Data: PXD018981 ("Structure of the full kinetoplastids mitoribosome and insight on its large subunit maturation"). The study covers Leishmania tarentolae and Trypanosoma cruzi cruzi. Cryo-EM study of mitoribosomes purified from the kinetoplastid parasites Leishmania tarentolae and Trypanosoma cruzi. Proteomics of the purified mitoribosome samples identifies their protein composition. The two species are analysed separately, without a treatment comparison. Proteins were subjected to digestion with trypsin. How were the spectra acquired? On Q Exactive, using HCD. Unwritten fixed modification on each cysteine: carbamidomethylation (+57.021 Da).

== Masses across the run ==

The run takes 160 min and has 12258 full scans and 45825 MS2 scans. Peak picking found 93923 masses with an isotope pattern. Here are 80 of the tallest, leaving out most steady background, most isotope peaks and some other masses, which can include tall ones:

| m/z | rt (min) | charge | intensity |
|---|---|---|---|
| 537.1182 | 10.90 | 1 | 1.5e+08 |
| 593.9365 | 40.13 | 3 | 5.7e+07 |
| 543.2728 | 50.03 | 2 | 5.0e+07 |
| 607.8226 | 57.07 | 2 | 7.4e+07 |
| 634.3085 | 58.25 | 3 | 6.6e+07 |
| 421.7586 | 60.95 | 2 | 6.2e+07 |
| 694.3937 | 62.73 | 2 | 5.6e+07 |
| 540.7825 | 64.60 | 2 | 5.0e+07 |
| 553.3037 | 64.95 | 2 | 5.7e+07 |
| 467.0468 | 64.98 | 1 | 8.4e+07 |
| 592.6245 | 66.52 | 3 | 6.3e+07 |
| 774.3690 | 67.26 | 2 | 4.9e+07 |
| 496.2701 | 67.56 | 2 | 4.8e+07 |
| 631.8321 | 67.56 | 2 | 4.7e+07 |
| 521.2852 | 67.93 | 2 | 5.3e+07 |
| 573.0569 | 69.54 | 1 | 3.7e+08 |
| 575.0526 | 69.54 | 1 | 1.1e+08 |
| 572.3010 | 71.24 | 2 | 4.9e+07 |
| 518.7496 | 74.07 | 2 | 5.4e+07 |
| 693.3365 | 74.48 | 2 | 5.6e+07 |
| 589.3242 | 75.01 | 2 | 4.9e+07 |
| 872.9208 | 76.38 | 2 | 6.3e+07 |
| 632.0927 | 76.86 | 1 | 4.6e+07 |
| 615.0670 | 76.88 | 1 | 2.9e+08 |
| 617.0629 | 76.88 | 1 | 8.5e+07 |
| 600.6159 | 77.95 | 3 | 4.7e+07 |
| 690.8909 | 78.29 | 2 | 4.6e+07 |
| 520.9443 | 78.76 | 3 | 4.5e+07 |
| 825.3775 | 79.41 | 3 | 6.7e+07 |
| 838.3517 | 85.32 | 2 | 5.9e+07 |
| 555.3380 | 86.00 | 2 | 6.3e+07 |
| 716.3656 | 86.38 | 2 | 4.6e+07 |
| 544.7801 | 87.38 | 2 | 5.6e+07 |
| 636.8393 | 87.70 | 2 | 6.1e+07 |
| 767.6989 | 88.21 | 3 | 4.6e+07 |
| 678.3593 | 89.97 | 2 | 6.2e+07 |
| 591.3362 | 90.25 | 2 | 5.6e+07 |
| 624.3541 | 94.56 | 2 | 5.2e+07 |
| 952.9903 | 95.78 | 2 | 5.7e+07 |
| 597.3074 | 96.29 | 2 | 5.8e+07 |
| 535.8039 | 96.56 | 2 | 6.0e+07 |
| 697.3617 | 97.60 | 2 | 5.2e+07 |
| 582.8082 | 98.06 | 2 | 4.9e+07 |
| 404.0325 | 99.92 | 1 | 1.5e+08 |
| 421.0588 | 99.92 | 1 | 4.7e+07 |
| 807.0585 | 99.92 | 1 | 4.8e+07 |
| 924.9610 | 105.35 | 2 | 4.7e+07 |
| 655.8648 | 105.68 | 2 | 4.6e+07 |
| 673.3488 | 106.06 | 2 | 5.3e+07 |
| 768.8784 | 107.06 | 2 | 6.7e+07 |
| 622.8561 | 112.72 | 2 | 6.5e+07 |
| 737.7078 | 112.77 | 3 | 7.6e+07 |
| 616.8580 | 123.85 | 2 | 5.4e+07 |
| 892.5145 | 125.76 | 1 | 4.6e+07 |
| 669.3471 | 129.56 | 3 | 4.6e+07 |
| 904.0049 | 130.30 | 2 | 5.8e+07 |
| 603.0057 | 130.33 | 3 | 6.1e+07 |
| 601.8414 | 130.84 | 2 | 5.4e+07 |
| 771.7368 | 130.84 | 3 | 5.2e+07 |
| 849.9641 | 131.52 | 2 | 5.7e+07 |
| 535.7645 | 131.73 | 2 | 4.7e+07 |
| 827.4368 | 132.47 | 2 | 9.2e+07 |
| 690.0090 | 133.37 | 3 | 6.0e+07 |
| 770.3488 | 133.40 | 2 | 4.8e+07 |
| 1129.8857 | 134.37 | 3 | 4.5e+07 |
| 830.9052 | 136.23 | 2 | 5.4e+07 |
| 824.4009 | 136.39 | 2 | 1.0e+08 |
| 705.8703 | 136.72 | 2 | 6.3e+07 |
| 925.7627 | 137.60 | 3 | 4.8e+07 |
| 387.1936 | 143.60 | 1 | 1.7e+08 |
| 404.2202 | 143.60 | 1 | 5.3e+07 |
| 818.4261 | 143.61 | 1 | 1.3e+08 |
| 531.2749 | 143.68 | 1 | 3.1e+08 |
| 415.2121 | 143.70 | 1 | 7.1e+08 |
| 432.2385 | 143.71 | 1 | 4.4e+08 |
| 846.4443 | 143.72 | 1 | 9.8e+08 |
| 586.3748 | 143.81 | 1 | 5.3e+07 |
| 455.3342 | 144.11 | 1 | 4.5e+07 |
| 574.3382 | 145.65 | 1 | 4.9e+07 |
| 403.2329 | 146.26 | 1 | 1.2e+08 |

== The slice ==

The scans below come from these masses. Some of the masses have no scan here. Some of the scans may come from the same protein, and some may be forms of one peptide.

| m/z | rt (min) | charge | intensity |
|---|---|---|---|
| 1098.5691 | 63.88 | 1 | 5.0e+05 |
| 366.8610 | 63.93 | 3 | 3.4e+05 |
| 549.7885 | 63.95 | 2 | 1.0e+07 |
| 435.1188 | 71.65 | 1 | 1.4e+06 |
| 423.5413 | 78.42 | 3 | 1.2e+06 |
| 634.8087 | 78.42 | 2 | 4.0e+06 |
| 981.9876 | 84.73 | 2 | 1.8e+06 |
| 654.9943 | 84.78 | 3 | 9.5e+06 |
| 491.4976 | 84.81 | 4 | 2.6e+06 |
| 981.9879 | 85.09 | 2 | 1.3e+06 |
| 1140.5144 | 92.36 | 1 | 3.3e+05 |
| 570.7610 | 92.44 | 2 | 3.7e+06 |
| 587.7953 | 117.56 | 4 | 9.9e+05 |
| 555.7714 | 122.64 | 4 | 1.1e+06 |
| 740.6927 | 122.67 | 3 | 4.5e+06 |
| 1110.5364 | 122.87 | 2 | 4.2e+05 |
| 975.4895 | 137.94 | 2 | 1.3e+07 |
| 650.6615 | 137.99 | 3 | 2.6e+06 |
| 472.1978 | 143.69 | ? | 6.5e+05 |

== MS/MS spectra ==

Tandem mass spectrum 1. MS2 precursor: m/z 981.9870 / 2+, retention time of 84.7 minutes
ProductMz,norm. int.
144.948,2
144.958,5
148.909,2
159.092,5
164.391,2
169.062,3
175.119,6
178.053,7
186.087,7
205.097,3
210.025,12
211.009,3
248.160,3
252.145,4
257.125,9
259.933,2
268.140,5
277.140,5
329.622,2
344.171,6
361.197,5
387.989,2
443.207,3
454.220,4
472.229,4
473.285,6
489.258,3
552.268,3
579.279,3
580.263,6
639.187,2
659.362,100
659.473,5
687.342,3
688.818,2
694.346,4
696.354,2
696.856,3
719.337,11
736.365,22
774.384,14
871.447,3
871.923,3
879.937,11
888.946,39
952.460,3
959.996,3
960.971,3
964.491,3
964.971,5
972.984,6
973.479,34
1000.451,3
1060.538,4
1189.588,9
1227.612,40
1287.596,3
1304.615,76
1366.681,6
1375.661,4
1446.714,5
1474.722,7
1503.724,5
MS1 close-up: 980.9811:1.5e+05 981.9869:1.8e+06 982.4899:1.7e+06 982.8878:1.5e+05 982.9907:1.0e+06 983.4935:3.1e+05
Peptide matches:
1. GQAWHRPINEDAVQRW (confidence 0.99)
Explained peaks: 159.092 imm. W, 169.062 b2-NH3, 186.087 b2, 205.097 y1, 257.125 b3, 344.171 y2-NH3, 361.197 y2, 443.207 b4, 472.229 y3-NH3, 489.258 y3, 552.268 a5, 580.263 b5, 659.362 y5, 719.337 b6-NH3, 736.365 b6, 774.384 y6, 879.937 b15 2+, 972.984 prec-H2O 2+, 973.479 prec-NH3 2+, 1000.451 y8-NH3, 1060.538 b9, 1189.588 b10, 1227.612 y10, 1287.596 b11-NH3, 1304.615 b11, 1366.681 y11-NH3, 1375.661 b12, 1474.722 b13

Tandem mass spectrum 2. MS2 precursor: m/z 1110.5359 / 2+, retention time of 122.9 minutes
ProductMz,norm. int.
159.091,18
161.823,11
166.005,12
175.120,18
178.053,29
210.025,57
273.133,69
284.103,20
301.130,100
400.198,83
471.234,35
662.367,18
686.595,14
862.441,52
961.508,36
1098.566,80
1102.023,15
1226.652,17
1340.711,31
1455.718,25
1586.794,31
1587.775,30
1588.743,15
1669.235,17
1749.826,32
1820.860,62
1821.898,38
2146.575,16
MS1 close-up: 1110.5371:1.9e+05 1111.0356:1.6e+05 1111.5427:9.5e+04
Peptide matches:
1. NWVAYMDNKHVAESLWTR (confidence 0.99)
Explained peaks: 159.091 imm. W, 175.120 y1, 273.133 a2, 284.103 b2-NH3, 301.130 b2, 400.198 b3, 471.234 b4, 662.367 y5, 862.441 y7, 961.508 y8, 1098.566 y9, 1102.023 prec-NH3 2+, 1226.652 y10, 1340.711 y11, 1455.718 y12, 1586.794 y13, 1749.826 y14, 1820.860 y15

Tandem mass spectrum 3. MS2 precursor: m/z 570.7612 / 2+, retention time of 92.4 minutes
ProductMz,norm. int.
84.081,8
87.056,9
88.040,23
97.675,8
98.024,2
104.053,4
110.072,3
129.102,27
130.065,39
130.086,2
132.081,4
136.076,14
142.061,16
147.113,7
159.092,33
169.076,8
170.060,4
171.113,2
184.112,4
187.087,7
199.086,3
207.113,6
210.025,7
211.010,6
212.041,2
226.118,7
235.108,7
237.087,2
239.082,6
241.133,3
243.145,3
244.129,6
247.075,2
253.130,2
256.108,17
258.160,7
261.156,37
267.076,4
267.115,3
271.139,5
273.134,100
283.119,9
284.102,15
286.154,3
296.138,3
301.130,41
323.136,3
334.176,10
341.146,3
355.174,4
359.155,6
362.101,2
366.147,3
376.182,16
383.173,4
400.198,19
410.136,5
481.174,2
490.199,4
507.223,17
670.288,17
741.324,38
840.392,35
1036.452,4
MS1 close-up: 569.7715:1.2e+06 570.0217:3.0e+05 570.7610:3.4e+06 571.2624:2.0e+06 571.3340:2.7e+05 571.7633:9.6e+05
Compared with scan 2, this peptide measures about 1079.55 Da lighter. Recurring here: that scan's b2 and b3. Shifted by that mass: scan 2's y11 to 261.156 (y2 here), y14 to 670.288 (y5 here), y15 to 741.324 (y6 here).
Peptide matches:
1. NWVAYMDNK (confidence 0.99)
Explained peaks: 84.081 imm. K-NH3, 87.056 a1, 88.040 imm. D, 104.053 imm. M, 129.102 y1-H2O, 130.086 y1-NH3, 136.076 imm. Y, 147.113 y1, 159.092 imm. W, 171.113 internal-VA, 207.113 internal-AY-CO, 235.108 internal-AY, 243.145 y2-H2O, 244.129 y2-NH3, 247.075 internal-MD, 258.160 internal-WV-CO, 261.156 y2, 273.134 a2, 283.119 b2-H2O, 284.102 b2-NH3, 286.154 internal-WV, 301.130 b2, 334.176 internal-VAY, 359.155 y3-NH3, 366.147 internal-AYM, 376.182 y3, 383.173 b3-NH3, 400.198 b3, 410.136 internal-YMD, 481.174 internal-AYMD, 490.199 y4-NH3, 507.223 y4, 670.288 y5, 741.324 y6, 840.392 y7

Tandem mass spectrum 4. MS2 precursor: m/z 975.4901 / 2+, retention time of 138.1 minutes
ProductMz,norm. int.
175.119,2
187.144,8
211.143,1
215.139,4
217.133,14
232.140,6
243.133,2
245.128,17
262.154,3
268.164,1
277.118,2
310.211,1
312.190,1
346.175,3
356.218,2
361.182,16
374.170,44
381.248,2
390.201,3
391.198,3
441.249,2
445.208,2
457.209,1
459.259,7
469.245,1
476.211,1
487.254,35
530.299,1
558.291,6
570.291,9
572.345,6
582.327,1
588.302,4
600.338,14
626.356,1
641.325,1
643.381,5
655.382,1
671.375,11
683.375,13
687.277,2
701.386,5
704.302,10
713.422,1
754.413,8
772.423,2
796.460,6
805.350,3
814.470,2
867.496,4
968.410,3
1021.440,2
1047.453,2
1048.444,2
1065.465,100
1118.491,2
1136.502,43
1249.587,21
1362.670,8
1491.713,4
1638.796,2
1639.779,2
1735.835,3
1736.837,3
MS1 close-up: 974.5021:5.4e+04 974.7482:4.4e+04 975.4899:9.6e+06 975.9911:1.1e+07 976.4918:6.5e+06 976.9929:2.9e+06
Peptide matches:
1. TLPFELLAPYTPMDEGR (confidence 0.99)
Explained peaks: 175.119 y1, 187.144 a2, 211.143 internal-LP, 215.139 b2, 217.133 internal-PF-CO, 232.140 y2, 243.133 internal-EL, 245.128 internal-PF, 277.118 internal-FE, 312.190 b3, 356.218 internal-ELL, 361.182 y3, 374.170 internal-PFE, 390.201 internal-FEL, 441.249 b4-H2O, 459.259 b4, 476.211 y4, 487.254 internal-LPFE, 570.291 b5-H2O, 588.302 b5, 600.338 internal-PFELL, 671.375 internal-PFELLA, 683.375 b6-H2O, 687.277 y6-NH3, 701.386 b6, 704.302 y6, 796.460 b7-H2O, 805.350 y7, 814.470 b7, 867.496 b8-H2O, 968.410 y8, 1047.453 y9-H2O, 1048.444 y9-NH3, 1065.465 y9, 1118.491 y10-H2O, 1136.502 y10, 1249.587 y11, 1362.670 y12, 1491.713 y13, 1735.835 y15, 1736.837 y15 isotope

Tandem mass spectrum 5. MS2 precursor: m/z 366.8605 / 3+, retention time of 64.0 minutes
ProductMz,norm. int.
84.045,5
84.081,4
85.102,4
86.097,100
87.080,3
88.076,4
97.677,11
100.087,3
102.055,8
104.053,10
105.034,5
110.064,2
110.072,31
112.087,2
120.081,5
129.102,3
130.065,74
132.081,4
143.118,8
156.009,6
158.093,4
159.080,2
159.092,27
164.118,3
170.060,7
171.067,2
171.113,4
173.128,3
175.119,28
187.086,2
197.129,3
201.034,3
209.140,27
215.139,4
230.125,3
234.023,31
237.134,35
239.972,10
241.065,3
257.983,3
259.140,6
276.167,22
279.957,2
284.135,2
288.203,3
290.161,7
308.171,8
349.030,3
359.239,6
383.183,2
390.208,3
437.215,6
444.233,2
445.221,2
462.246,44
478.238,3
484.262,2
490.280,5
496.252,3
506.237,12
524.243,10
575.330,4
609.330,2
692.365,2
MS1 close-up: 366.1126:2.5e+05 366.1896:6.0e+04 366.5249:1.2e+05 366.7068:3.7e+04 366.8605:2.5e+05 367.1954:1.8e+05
Peptide matches:
1. HVAESLWTR (confidence 0.99)
Explained peaks: 84.045 imm. E-H2O, 86.097 imm. L/I, 102.055 imm. E, 110.064 b2-H2O 2+, 110.072 imm. H, 112.087 imm. R-NH3, 143.118 internal-VA-CO, 158.093 y1-NH3, 159.092 imm. W, 171.113 internal-VA, 175.119 y1, 209.140 a2, 237.134 b2, 259.140 y2-NH3, 276.167 y2, 290.161 b3-H2O, 308.171 b3, 437.215 b4, 444.233 y3-H2O, 445.221 y3-NH3, 462.246 y3, 496.252 a5, 506.237 b5-H2O, 524.243 b5, 575.330 y4

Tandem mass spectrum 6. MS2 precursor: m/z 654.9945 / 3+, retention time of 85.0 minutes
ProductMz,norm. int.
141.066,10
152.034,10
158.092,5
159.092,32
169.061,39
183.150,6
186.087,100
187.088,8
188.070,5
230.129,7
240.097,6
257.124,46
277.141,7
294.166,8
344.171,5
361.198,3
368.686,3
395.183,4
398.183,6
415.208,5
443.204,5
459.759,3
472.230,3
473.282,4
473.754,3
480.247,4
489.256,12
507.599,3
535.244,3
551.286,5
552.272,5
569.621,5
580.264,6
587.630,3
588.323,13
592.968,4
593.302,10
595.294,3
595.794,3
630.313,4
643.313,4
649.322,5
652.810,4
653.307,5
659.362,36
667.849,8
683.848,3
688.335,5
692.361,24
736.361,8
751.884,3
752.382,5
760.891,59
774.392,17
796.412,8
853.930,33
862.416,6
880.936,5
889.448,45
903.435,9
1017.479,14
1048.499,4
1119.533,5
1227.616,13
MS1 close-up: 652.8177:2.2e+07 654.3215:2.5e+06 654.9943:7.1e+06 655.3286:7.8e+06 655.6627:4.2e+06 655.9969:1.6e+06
The same neutral mass as scan 1, in a different charge state and at about the same time. The peaks in common include scan 1's b4, b5, b6, y2, y3, y5, y6 and y10.
Peptide matches:
1. GQAWHRPINEDAVQRW (confidence 0.99)
Explained peaks: 158.092 a2, 159.092 imm. W, 169.061 b2-NH3, 186.087 b2, 187.088 y1-H2O, 240.097 b3-NH3, 257.124 b3, 294.166 internal-HR, 344.171 y2-NH3, 361.198 y2, 368.686 b6 2+, 395.183 internal-AWH, 415.208 a4, 443.204 b4, 472.230 y3-NH3, 473.754 b8 2+, 480.247 internal-WHR, 489.256 y3, 551.286 internal-AWHR, 552.272 a5, 569.621 y13 3+, 580.264 b5, 588.323 y4, 593.302 y14 3+, 595.294 b10 2+, 595.794 b10 2+ isotope, 649.322 prec-NH3 3+, 652.810 b11 2+, 653.307 b11 2+ isotope, 659.362 y5, 683.848 y11-NH3 2+, 688.335 b12 2+, 692.361 y11 2+, 736.361 b6, 751.884 y12-H2O 2+, 752.382 y12-NH3 2+, 760.891 y12 2+, 774.392 y6, 853.930 y13 2+, 880.936 y14-NH3 2+, 889.448 y14 2+, 903.435 y7, 1017.479 y8, 1227.616 y10

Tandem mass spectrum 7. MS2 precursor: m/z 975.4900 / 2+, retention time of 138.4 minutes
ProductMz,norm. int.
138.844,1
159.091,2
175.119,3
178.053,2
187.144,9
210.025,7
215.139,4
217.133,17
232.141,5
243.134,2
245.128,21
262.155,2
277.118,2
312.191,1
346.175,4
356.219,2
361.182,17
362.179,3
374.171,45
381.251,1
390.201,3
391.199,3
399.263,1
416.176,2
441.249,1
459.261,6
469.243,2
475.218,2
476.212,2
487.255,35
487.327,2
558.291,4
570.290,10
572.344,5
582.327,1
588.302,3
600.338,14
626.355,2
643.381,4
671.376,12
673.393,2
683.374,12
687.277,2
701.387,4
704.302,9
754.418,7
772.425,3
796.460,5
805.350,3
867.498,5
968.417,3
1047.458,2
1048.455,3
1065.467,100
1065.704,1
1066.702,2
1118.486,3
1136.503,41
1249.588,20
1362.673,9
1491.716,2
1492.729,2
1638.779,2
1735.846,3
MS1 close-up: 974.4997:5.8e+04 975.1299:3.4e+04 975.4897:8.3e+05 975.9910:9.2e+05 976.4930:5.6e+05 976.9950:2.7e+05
The same precursor as scan 4 and at about the same time. Recurring here: scan 4's y7, y8, y9, y10, y11, y12, y13 and y15.
Peptide matches:
1. TLPFELLAPYTPMDEGR (confidence 0.99)
Explained peaks: 175.119 y1, 187.144 a2, 215.139 b2, 217.133 internal-PF-CO, 232.141 y2, 243.134 internal-EL, 245.128 internal-PF, 277.118 internal-FE, 312.191 b3, 356.219 internal-ELL, 361.182 y3, 374.171 internal-PFE, 390.201 internal-FEL, 441.249 b4-H2O, 459.261 b4, 476.212 y4, 487.255 internal-LPFE, 570.290 b5-H2O, 588.302 b5, 600.338 internal-PFELL, 671.376 internal-PFELLA, 673.393 a6, 683.374 b6-H2O, 687.277 y6-NH3, 701.387 b6, 704.302 y6, 796.460 b7-H2O, 805.350 y7, 867.498 b8-H2O, 968.417 y8, 1047.458 y9-H2O, 1065.467 y9, 1118.486 y10-H2O, 1136.503 y10, 1249.588 y11, 1362.673 y12, 1491.716 y13, 1492.729 y13 isotope, 1638.779 y14, 1735.846 y15

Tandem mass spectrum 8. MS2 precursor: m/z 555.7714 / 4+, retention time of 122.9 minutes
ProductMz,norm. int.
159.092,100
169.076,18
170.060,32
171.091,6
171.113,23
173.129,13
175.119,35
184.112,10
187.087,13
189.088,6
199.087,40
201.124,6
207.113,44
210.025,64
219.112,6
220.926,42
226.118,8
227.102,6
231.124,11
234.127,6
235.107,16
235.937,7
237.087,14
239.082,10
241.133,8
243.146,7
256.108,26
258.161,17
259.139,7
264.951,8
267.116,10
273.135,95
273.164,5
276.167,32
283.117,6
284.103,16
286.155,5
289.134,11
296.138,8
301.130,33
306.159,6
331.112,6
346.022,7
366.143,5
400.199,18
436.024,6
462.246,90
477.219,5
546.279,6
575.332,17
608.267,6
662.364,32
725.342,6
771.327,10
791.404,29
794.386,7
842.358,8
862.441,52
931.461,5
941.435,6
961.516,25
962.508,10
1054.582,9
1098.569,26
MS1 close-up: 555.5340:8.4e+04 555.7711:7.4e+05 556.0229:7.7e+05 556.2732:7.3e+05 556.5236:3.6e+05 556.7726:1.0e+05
The same neutral mass as scan 2, at another charge and at about the same time. Recurring here: that scan's b2, b3, y1, y5, y7, y8 and y9.
Peptide matches:
1. NWVAYMDNKHVAESLWTR (confidence 0.99)
Explained peaks: 159.092 imm. W, 171.113 internal-VA, 173.129 internal-SL-CO, 175.119 y1, 201.124 internal-SL, 207.113 internal-AY-CO, 235.107 internal-AY, 243.146 internal-NK, 258.161 internal-WV-CO, 259.139 y2-NH3, 273.135 a2, 276.167 y2, 283.117 b2-H2O, 284.103 b2-NH3, 286.155 internal-WV, 301.130 b2, 400.199 b3, 462.246 y3, 575.332 y4, 662.364 y5, 791.404 y6, 862.441 y7, 961.516 y8, 1098.569 y9

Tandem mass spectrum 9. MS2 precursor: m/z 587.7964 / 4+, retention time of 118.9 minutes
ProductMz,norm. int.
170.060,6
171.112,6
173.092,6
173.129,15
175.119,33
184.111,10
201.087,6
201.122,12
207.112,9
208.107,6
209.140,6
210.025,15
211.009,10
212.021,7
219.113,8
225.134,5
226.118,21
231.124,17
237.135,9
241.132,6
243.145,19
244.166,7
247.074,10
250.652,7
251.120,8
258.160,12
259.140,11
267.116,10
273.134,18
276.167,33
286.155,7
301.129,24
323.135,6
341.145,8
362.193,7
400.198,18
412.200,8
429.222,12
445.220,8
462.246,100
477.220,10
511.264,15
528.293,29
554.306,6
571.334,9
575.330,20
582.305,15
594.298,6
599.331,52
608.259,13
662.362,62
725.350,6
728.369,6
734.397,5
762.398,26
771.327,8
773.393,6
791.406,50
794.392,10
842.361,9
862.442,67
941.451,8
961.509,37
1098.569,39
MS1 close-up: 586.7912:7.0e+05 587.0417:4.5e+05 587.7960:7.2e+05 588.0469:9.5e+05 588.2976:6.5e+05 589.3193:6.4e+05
Compared with scan 2, the neutral mass is about 128.10 Da heavier. The peaks in common include scan 2's y1, y5, y7, y8 and y9. Moved by the same mass: scan 2's b2 to 429.222 (b3 here), b3 to 528.293 (b4 here), b4 to 599.331 (b5 here).
Peptide matches:
1. KNWVAYMDNKHVAESLWTR (confidence 0.99)
Explained peaks: 171.112 internal-VA, 173.092 internal-AE-CO, 173.129 internal-SL-CO, 175.119 y1, 201.087 internal-AE, 201.122 internal-SL, 209.140 internal-HV-CO, 225.134 b2-H2O, 226.118 b2-NH3, 237.135 internal-HV, 243.145 b2, 247.074 internal-MD, 258.160 internal-WV-CO, 259.140 y2-NH3, 273.134 internal-NW-CO, 276.167 y2, 286.155 internal-WV, 301.129 internal-NW, 400.198 internal-NWV, 412.200 b3-NH3, 429.222 b3, 445.220 y3-NH3, 462.246 y3, 511.264 b4-NH3, 528.293 b4, 571.334 a5, 575.330 y4, 582.305 b5-NH3, 599.331 b5, 662.362 y5, 725.350 b18 3+, 728.369 y12 2+, 734.397 a6, 762.398 b6, 773.393 y6-H2O, 791.406 y6, 862.442 y7, 961.509 y8, 1098.569 y9

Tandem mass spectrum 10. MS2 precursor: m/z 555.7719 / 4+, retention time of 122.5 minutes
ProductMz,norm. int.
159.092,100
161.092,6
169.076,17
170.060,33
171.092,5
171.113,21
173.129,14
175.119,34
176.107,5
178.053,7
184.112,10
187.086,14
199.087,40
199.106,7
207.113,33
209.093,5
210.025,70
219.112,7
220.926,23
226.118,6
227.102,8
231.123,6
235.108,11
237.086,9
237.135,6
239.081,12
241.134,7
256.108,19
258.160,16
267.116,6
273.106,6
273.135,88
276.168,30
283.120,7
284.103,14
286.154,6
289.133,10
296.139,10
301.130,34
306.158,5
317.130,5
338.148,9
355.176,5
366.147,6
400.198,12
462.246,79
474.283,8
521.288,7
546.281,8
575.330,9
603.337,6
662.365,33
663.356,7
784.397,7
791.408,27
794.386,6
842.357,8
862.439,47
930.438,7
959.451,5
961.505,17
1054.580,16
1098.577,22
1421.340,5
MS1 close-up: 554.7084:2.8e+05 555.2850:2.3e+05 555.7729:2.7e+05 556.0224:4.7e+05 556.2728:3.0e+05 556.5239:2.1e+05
The same neutral mass as scan 2, at another charge and at about the same time. Recurring here: scan 2's b2, b3, y1, y5, y7, y8 and y9.
Peptide matches:
1. NWVAYMDNKHVAESLWTR (confidence 0.99)
Explained peaks: 159.092 imm. W, 171.113 internal-VA, 175.119 y1, 207.113 internal-AY-CO, 235.108 internal-AY, 237.135 internal-HV, 258.160 y2-H2O, 273.135 a2, 276.168 y2, 283.120 b2-H2O, 284.103 b2-NH3, 286.154 internal-WV, 301.130 b2, 366.147 internal-AYM, 400.198 b3, 462.246 y3, 575.330 y4, 662.365 y5, 791.408 y6, 862.439 y7, 961.505 y8, 1098.577 y9

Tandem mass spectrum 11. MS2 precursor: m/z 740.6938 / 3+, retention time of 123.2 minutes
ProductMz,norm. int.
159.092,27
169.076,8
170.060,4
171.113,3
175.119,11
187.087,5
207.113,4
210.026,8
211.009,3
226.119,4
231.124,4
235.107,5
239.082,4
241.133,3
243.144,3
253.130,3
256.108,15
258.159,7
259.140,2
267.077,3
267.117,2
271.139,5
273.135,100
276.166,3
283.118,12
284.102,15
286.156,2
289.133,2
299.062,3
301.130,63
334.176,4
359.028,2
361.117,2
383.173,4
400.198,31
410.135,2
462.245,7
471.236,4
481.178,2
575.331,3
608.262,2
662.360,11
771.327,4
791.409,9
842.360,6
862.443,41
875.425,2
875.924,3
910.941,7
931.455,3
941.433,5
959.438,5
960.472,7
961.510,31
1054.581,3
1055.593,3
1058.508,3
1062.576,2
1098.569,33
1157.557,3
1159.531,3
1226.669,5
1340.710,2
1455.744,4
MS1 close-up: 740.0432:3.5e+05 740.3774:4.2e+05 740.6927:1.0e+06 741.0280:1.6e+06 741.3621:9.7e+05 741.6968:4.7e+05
Same neutral mass as scan 10, at another charge. The peaks in common include that scan's y2, y3, y4, y5, y6, y7, y8 and y9.
Peptide matches:
1. NWVAYMDNKHVAESLWTR (confidence 0.98)
Explained peaks: 159.092 imm. W, 171.113 internal-VA, 175.119 y1, 207.113 internal-AY-CO, 235.107 internal-AY, 243.144 internal-NK, 258.159 y2-H2O, 259.140 y2-NH3, 273.135 a2, 276.166 y2, 283.118 b2-H2O, 284.102 b2-NH3, 286.156 internal-WV, 301.130 b2, 334.176 internal-VAY, 361.117 internal-MDN, 383.173 b3-NH3, 400.198 b3, 410.135 internal-YMD, 462.245 y3, 471.236 b4, 481.178 internal-AYMD, 575.331 y4, 662.360 y5, 791.409 y6, 862.443 y7, 875.425 y14 2+, 875.924 y14 2+ isotope, 910.941 y15 2+, 960.472 y16 2+, 961.510 y8, 1098.569 y9, 1226.669 y10, 1340.710 y11, 1455.744 y12

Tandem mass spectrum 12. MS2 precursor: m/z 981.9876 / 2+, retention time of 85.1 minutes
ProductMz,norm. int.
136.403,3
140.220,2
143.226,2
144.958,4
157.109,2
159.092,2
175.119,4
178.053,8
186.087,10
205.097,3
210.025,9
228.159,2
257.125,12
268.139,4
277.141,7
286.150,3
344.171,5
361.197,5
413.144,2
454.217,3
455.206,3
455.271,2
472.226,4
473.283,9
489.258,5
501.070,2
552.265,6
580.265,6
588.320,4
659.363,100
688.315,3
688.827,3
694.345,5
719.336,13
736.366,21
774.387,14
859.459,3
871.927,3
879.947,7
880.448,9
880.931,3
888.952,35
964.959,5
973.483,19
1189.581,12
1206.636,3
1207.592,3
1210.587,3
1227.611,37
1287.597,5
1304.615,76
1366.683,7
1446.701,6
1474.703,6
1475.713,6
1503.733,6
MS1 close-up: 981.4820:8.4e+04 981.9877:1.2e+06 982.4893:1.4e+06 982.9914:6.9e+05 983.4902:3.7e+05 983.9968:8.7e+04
Same neutral mass as scan 6, at another charge and at about the same time. Recurring here: scan 6's b5, b6, y2, y3, y4, y5, y6 and y10.
Peptide matches:
1. GQAWHRPINEDAVQRW (confidence 0.99)
Explained peaks: 159.092 imm. W, 186.087 b2, 205.097 y1, 257.125 b3, 344.171 y2-NH3, 361.197 y2, 455.271 internal-AVQR, 472.226 y3-NH3, 489.258 y3, 552.265 a5, 580.265 b5, 588.320 y4, 659.363 y5, 719.336 b6-NH3, 736.366 b6, 774.387 y6, 879.947 b15 2+, 880.448 y14-H2O 2+, 880.931 y14-NH3 2+, 973.483 prec-NH3 2+, 1189.581 b10, 1210.587 y10-NH3, 1227.611 y10, 1287.597 b11-NH3, 1304.615 b11, 1366.683 y11-NH3, 1474.703 b13, 1475.713 b13 isotope, 1503.733 y12-NH3

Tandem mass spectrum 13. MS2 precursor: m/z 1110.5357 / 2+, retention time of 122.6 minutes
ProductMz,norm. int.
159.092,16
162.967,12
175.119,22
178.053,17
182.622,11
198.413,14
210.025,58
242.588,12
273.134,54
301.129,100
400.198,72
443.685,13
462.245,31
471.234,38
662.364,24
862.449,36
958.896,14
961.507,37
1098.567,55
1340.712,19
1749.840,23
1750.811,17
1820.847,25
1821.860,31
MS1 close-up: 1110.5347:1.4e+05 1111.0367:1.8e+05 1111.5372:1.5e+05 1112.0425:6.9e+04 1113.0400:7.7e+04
Same neutral mass as scan 8, at another charge and at about the same time. The peaks in common include scan 8's b2, b3, y1, y3, y5, y7, y8 and y9.
Peptide matches:
1. NWVAYMDNKHVAESLWTR (confidence 0.99)
Explained peaks: 159.092 imm. W, 175.119 y1, 273.134 a2, 301.129 b2, 400.198 b3, 462.245 y3, 471.234 b4, 662.364 y5, 862.449 y7, 961.507 y8, 1098.567 y9, 1340.712 y11, 1749.840 y14

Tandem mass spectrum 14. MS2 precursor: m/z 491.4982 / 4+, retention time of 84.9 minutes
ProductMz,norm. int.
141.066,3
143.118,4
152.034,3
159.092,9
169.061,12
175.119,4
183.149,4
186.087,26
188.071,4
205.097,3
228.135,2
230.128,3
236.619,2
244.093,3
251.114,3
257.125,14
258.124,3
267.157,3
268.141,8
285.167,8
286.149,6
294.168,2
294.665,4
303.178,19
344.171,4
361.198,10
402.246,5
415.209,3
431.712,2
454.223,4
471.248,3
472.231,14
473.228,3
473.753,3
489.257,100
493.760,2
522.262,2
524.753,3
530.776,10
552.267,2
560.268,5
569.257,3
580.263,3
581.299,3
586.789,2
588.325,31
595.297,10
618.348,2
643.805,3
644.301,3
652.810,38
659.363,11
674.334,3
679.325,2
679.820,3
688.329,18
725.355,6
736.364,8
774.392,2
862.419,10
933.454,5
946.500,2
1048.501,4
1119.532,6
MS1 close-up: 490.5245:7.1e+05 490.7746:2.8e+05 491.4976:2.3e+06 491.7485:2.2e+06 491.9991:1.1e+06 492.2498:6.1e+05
Same neutral mass as scan 6, at another charge and at about the same time. The peaks in common include scan 6's b10 2+, b11 2+, b12 2+, y2, y3, y4, y5 and y6.
Peptide matches:
1. GQAWHRPINEDAVQRW (confidence 0.99)
Explained peaks: 159.092 imm. W, 169.061 b2-NH3, 186.087 b2, 205.097 y1, 228.135 internal-IN, 230.128 internal-AW-CO, 236.619 y3-NH3 2+, 244.093 internal-NE, 257.125 b3, 258.124 internal-AW, 285.167 internal-QR, 294.168 internal-HR, 294.665 y4 2+, 344.171 y2-NH3, 361.198 y2, 471.248 y3-H2O, 472.231 y3-NH3, 473.753 b8 2+, 489.257 y3, 522.262 b9-NH3 2+, 530.776 b9 2+, 552.267 a5, 569.257 internal-PINED, 580.263 b5, 586.789 b10-NH3 2+, 588.325 y4, 595.297 b10 2+, 643.805 b11-H2O 2+, 644.301 b11-NH3 2+, 652.810 b11 2+, 659.363 y5, 679.325 b12-H2O 2+, 679.820 b12-NH3 2+, 688.329 b12 2+, 736.364 b6, 774.392 y6, 946.500 b8

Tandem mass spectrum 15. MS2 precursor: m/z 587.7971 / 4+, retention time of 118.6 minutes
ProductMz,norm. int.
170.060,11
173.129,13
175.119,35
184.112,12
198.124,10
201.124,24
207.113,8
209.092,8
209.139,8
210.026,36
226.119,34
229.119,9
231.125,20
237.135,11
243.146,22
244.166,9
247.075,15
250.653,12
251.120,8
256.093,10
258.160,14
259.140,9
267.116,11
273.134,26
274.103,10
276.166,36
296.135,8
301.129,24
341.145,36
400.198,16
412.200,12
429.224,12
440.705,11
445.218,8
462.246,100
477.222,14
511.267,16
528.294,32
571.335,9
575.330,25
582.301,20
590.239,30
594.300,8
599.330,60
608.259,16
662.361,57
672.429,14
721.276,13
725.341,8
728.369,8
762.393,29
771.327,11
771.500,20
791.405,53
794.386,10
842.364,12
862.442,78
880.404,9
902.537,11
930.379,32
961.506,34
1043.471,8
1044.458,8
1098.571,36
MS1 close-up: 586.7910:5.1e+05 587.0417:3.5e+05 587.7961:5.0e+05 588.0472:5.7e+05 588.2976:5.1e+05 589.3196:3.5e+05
Same precursor as scan 9 and at about the same time. Recurring here: scan 9's y3, y4, y5, y6, y7, y8, y9 and y12 2+.
Peptide matches:
1. KNWVAYMDNKHVAESLWTR (confidence 0.99)
Explained peaks: 173.129 internal-SL-CO, 175.119 y1, 201.124 internal-SL, 209.139 internal-HV-CO, 226.119 b2-NH3, 237.135 internal-HV, 243.146 b2, 247.075 internal-MD, 259.140 y2-NH3, 273.134 internal-NW-CO, 276.166 y2, 301.129 internal-NW, 400.198 internal-NWV, 412.200 b3-NH3, 429.224 b3, 445.218 y3-NH3, 462.246 y3, 511.267 b4-NH3, 528.294 b4, 571.335 a5, 575.330 y4, 582.301 b5-NH3, 599.330 b5, 662.361 y5, 728.369 y12 2+, 762.393 b6, 791.405 y6, 862.442 y7, 961.506 y8, 1098.571 y9

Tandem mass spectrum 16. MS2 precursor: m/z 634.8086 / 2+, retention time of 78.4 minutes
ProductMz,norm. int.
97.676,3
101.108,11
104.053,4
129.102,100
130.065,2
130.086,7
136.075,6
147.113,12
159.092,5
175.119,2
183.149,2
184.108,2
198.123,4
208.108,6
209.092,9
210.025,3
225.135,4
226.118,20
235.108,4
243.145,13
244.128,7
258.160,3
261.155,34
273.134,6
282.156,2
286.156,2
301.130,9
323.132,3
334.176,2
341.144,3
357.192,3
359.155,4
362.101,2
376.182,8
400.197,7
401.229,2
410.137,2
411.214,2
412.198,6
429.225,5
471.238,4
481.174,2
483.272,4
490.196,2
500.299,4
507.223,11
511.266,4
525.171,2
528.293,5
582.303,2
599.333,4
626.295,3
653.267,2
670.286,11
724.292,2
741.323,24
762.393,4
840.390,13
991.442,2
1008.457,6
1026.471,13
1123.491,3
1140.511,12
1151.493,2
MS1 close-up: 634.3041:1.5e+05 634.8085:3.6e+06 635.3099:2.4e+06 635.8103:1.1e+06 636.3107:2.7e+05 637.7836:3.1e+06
Relative to scan 3, this peptide measures about 128.09 Da heavier. The peaks in common include that scan's y1, y2, y3, y4, y5, y6 and y7. Moved by the same mass: that scan's b2 to 429.225 (b3 here), b3 to 528.293 (b4 here).
Peptide matches:
1. KNWVAYMDNK (confidence 0.99)
Explained peaks: 101.108 a1, 104.053 imm. M, 129.102 y1-H2O, 130.086 y1-NH3, 136.075 imm. Y, 147.113 y1, 159.092 imm. W, 225.135 b2-H2O, 226.118 b2-NH3, 235.108 internal-AY, 243.145 b2, 244.128 y2-NH3, 258.160 internal-WV-CO, 261.155 y2, 273.134 internal-NW-CO, 286.156 internal-WV, 301.130 internal-NW, 334.176 internal-VAY, 357.192 internal-WVA, 359.155 y3-NH3, 376.182 y3, 400.197 internal-NWV, 401.229 a3, 410.137 internal-YMD, 411.214 b3-H2O, 412.198 b3-NH3, 429.225 b3, 471.238 internal-NWVA, 481.174 internal-AYMD, 490.196 y4-NH3, 500.299 a4, 507.223 y4, 511.266 b4-NH3, 528.293 b4, 582.303 b5-NH3, 599.333 b5, 626.295 prec-NH3 2+, 670.286 y5, 724.292 y6-NH3, 741.323 y6, 762.393 b6, 840.390 y7, 991.442 b8-NH3, 1008.457 b8, 1026.471 y8, 1123.491 y9-NH3, 1140.511 y9

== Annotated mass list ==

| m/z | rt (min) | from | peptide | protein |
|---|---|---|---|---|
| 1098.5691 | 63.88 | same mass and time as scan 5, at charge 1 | HVAESLWTR | Uncharacterized protein (A0A640KGV0) |
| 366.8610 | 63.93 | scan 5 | HVAESLWTR | Uncharacterized protein (A0A640KGV0) |
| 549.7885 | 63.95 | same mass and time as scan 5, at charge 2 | HVAESLWTR | Uncharacterized protein (A0A640KGV0) |
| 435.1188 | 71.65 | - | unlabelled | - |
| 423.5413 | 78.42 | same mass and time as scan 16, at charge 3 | KNWVAYMDNK | Uncharacterized protein (A0A640KGV0) |
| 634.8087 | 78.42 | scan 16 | KNWVAYMDNK | Uncharacterized protein (A0A640KGV0) |
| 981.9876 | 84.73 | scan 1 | GQAWHRPINEDAVQRW | Uncharacterized protein (A0A640KGV0) |
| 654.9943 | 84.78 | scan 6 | GQAWHRPINEDAVQRW | Uncharacterized protein (A0A640KGV0) |
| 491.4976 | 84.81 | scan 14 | GQAWHRPINEDAVQRW | Uncharacterized protein (A0A640KGV0) |
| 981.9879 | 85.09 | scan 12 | GQAWHRPINEDAVQRW | Uncharacterized protein (A0A640KGV0) |
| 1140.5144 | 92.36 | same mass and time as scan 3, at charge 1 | NWVAYMDNK | Uncharacterized protein (A0A640KGV0) |
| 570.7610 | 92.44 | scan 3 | NWVAYMDNK | Uncharacterized protein (A0A640KGV0) |
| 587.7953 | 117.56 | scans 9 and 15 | KNWVAYMDNKHVAESLWTR | Uncharacterized protein (A0A640KGV0) |
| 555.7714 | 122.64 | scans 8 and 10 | NWVAYMDNKHVAESLWTR | Uncharacterized protein (A0A640KGV0) |
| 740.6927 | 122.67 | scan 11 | NWVAYMDNKHVAESLWTR | Uncharacterized protein (A0A640KGV0) |
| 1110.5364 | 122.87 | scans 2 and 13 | NWVAYMDNKHVAESLWTR | Uncharacterized protein (A0A640KGV0) |
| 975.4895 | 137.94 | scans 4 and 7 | TLPFELLAPYTPMDEGR | Uncharacterized protein (A0A640KGV0) |
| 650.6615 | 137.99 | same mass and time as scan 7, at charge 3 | TLPFELLAPYTPMDEGR | Uncharacterized protein (A0A640KGV0) |
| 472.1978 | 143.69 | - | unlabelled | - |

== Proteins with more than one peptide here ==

- Scans 1, 2, 3, 4, 5, 6, 7, 8, 9, 10, 11, 12, 13, 14, 15 and 16: 7 peptides of Uncharacterized protein (LtaPh_2206691, A0A640KGV0). These scans cover residues 232-248, 252-270 and 287-302 of its 302 residues.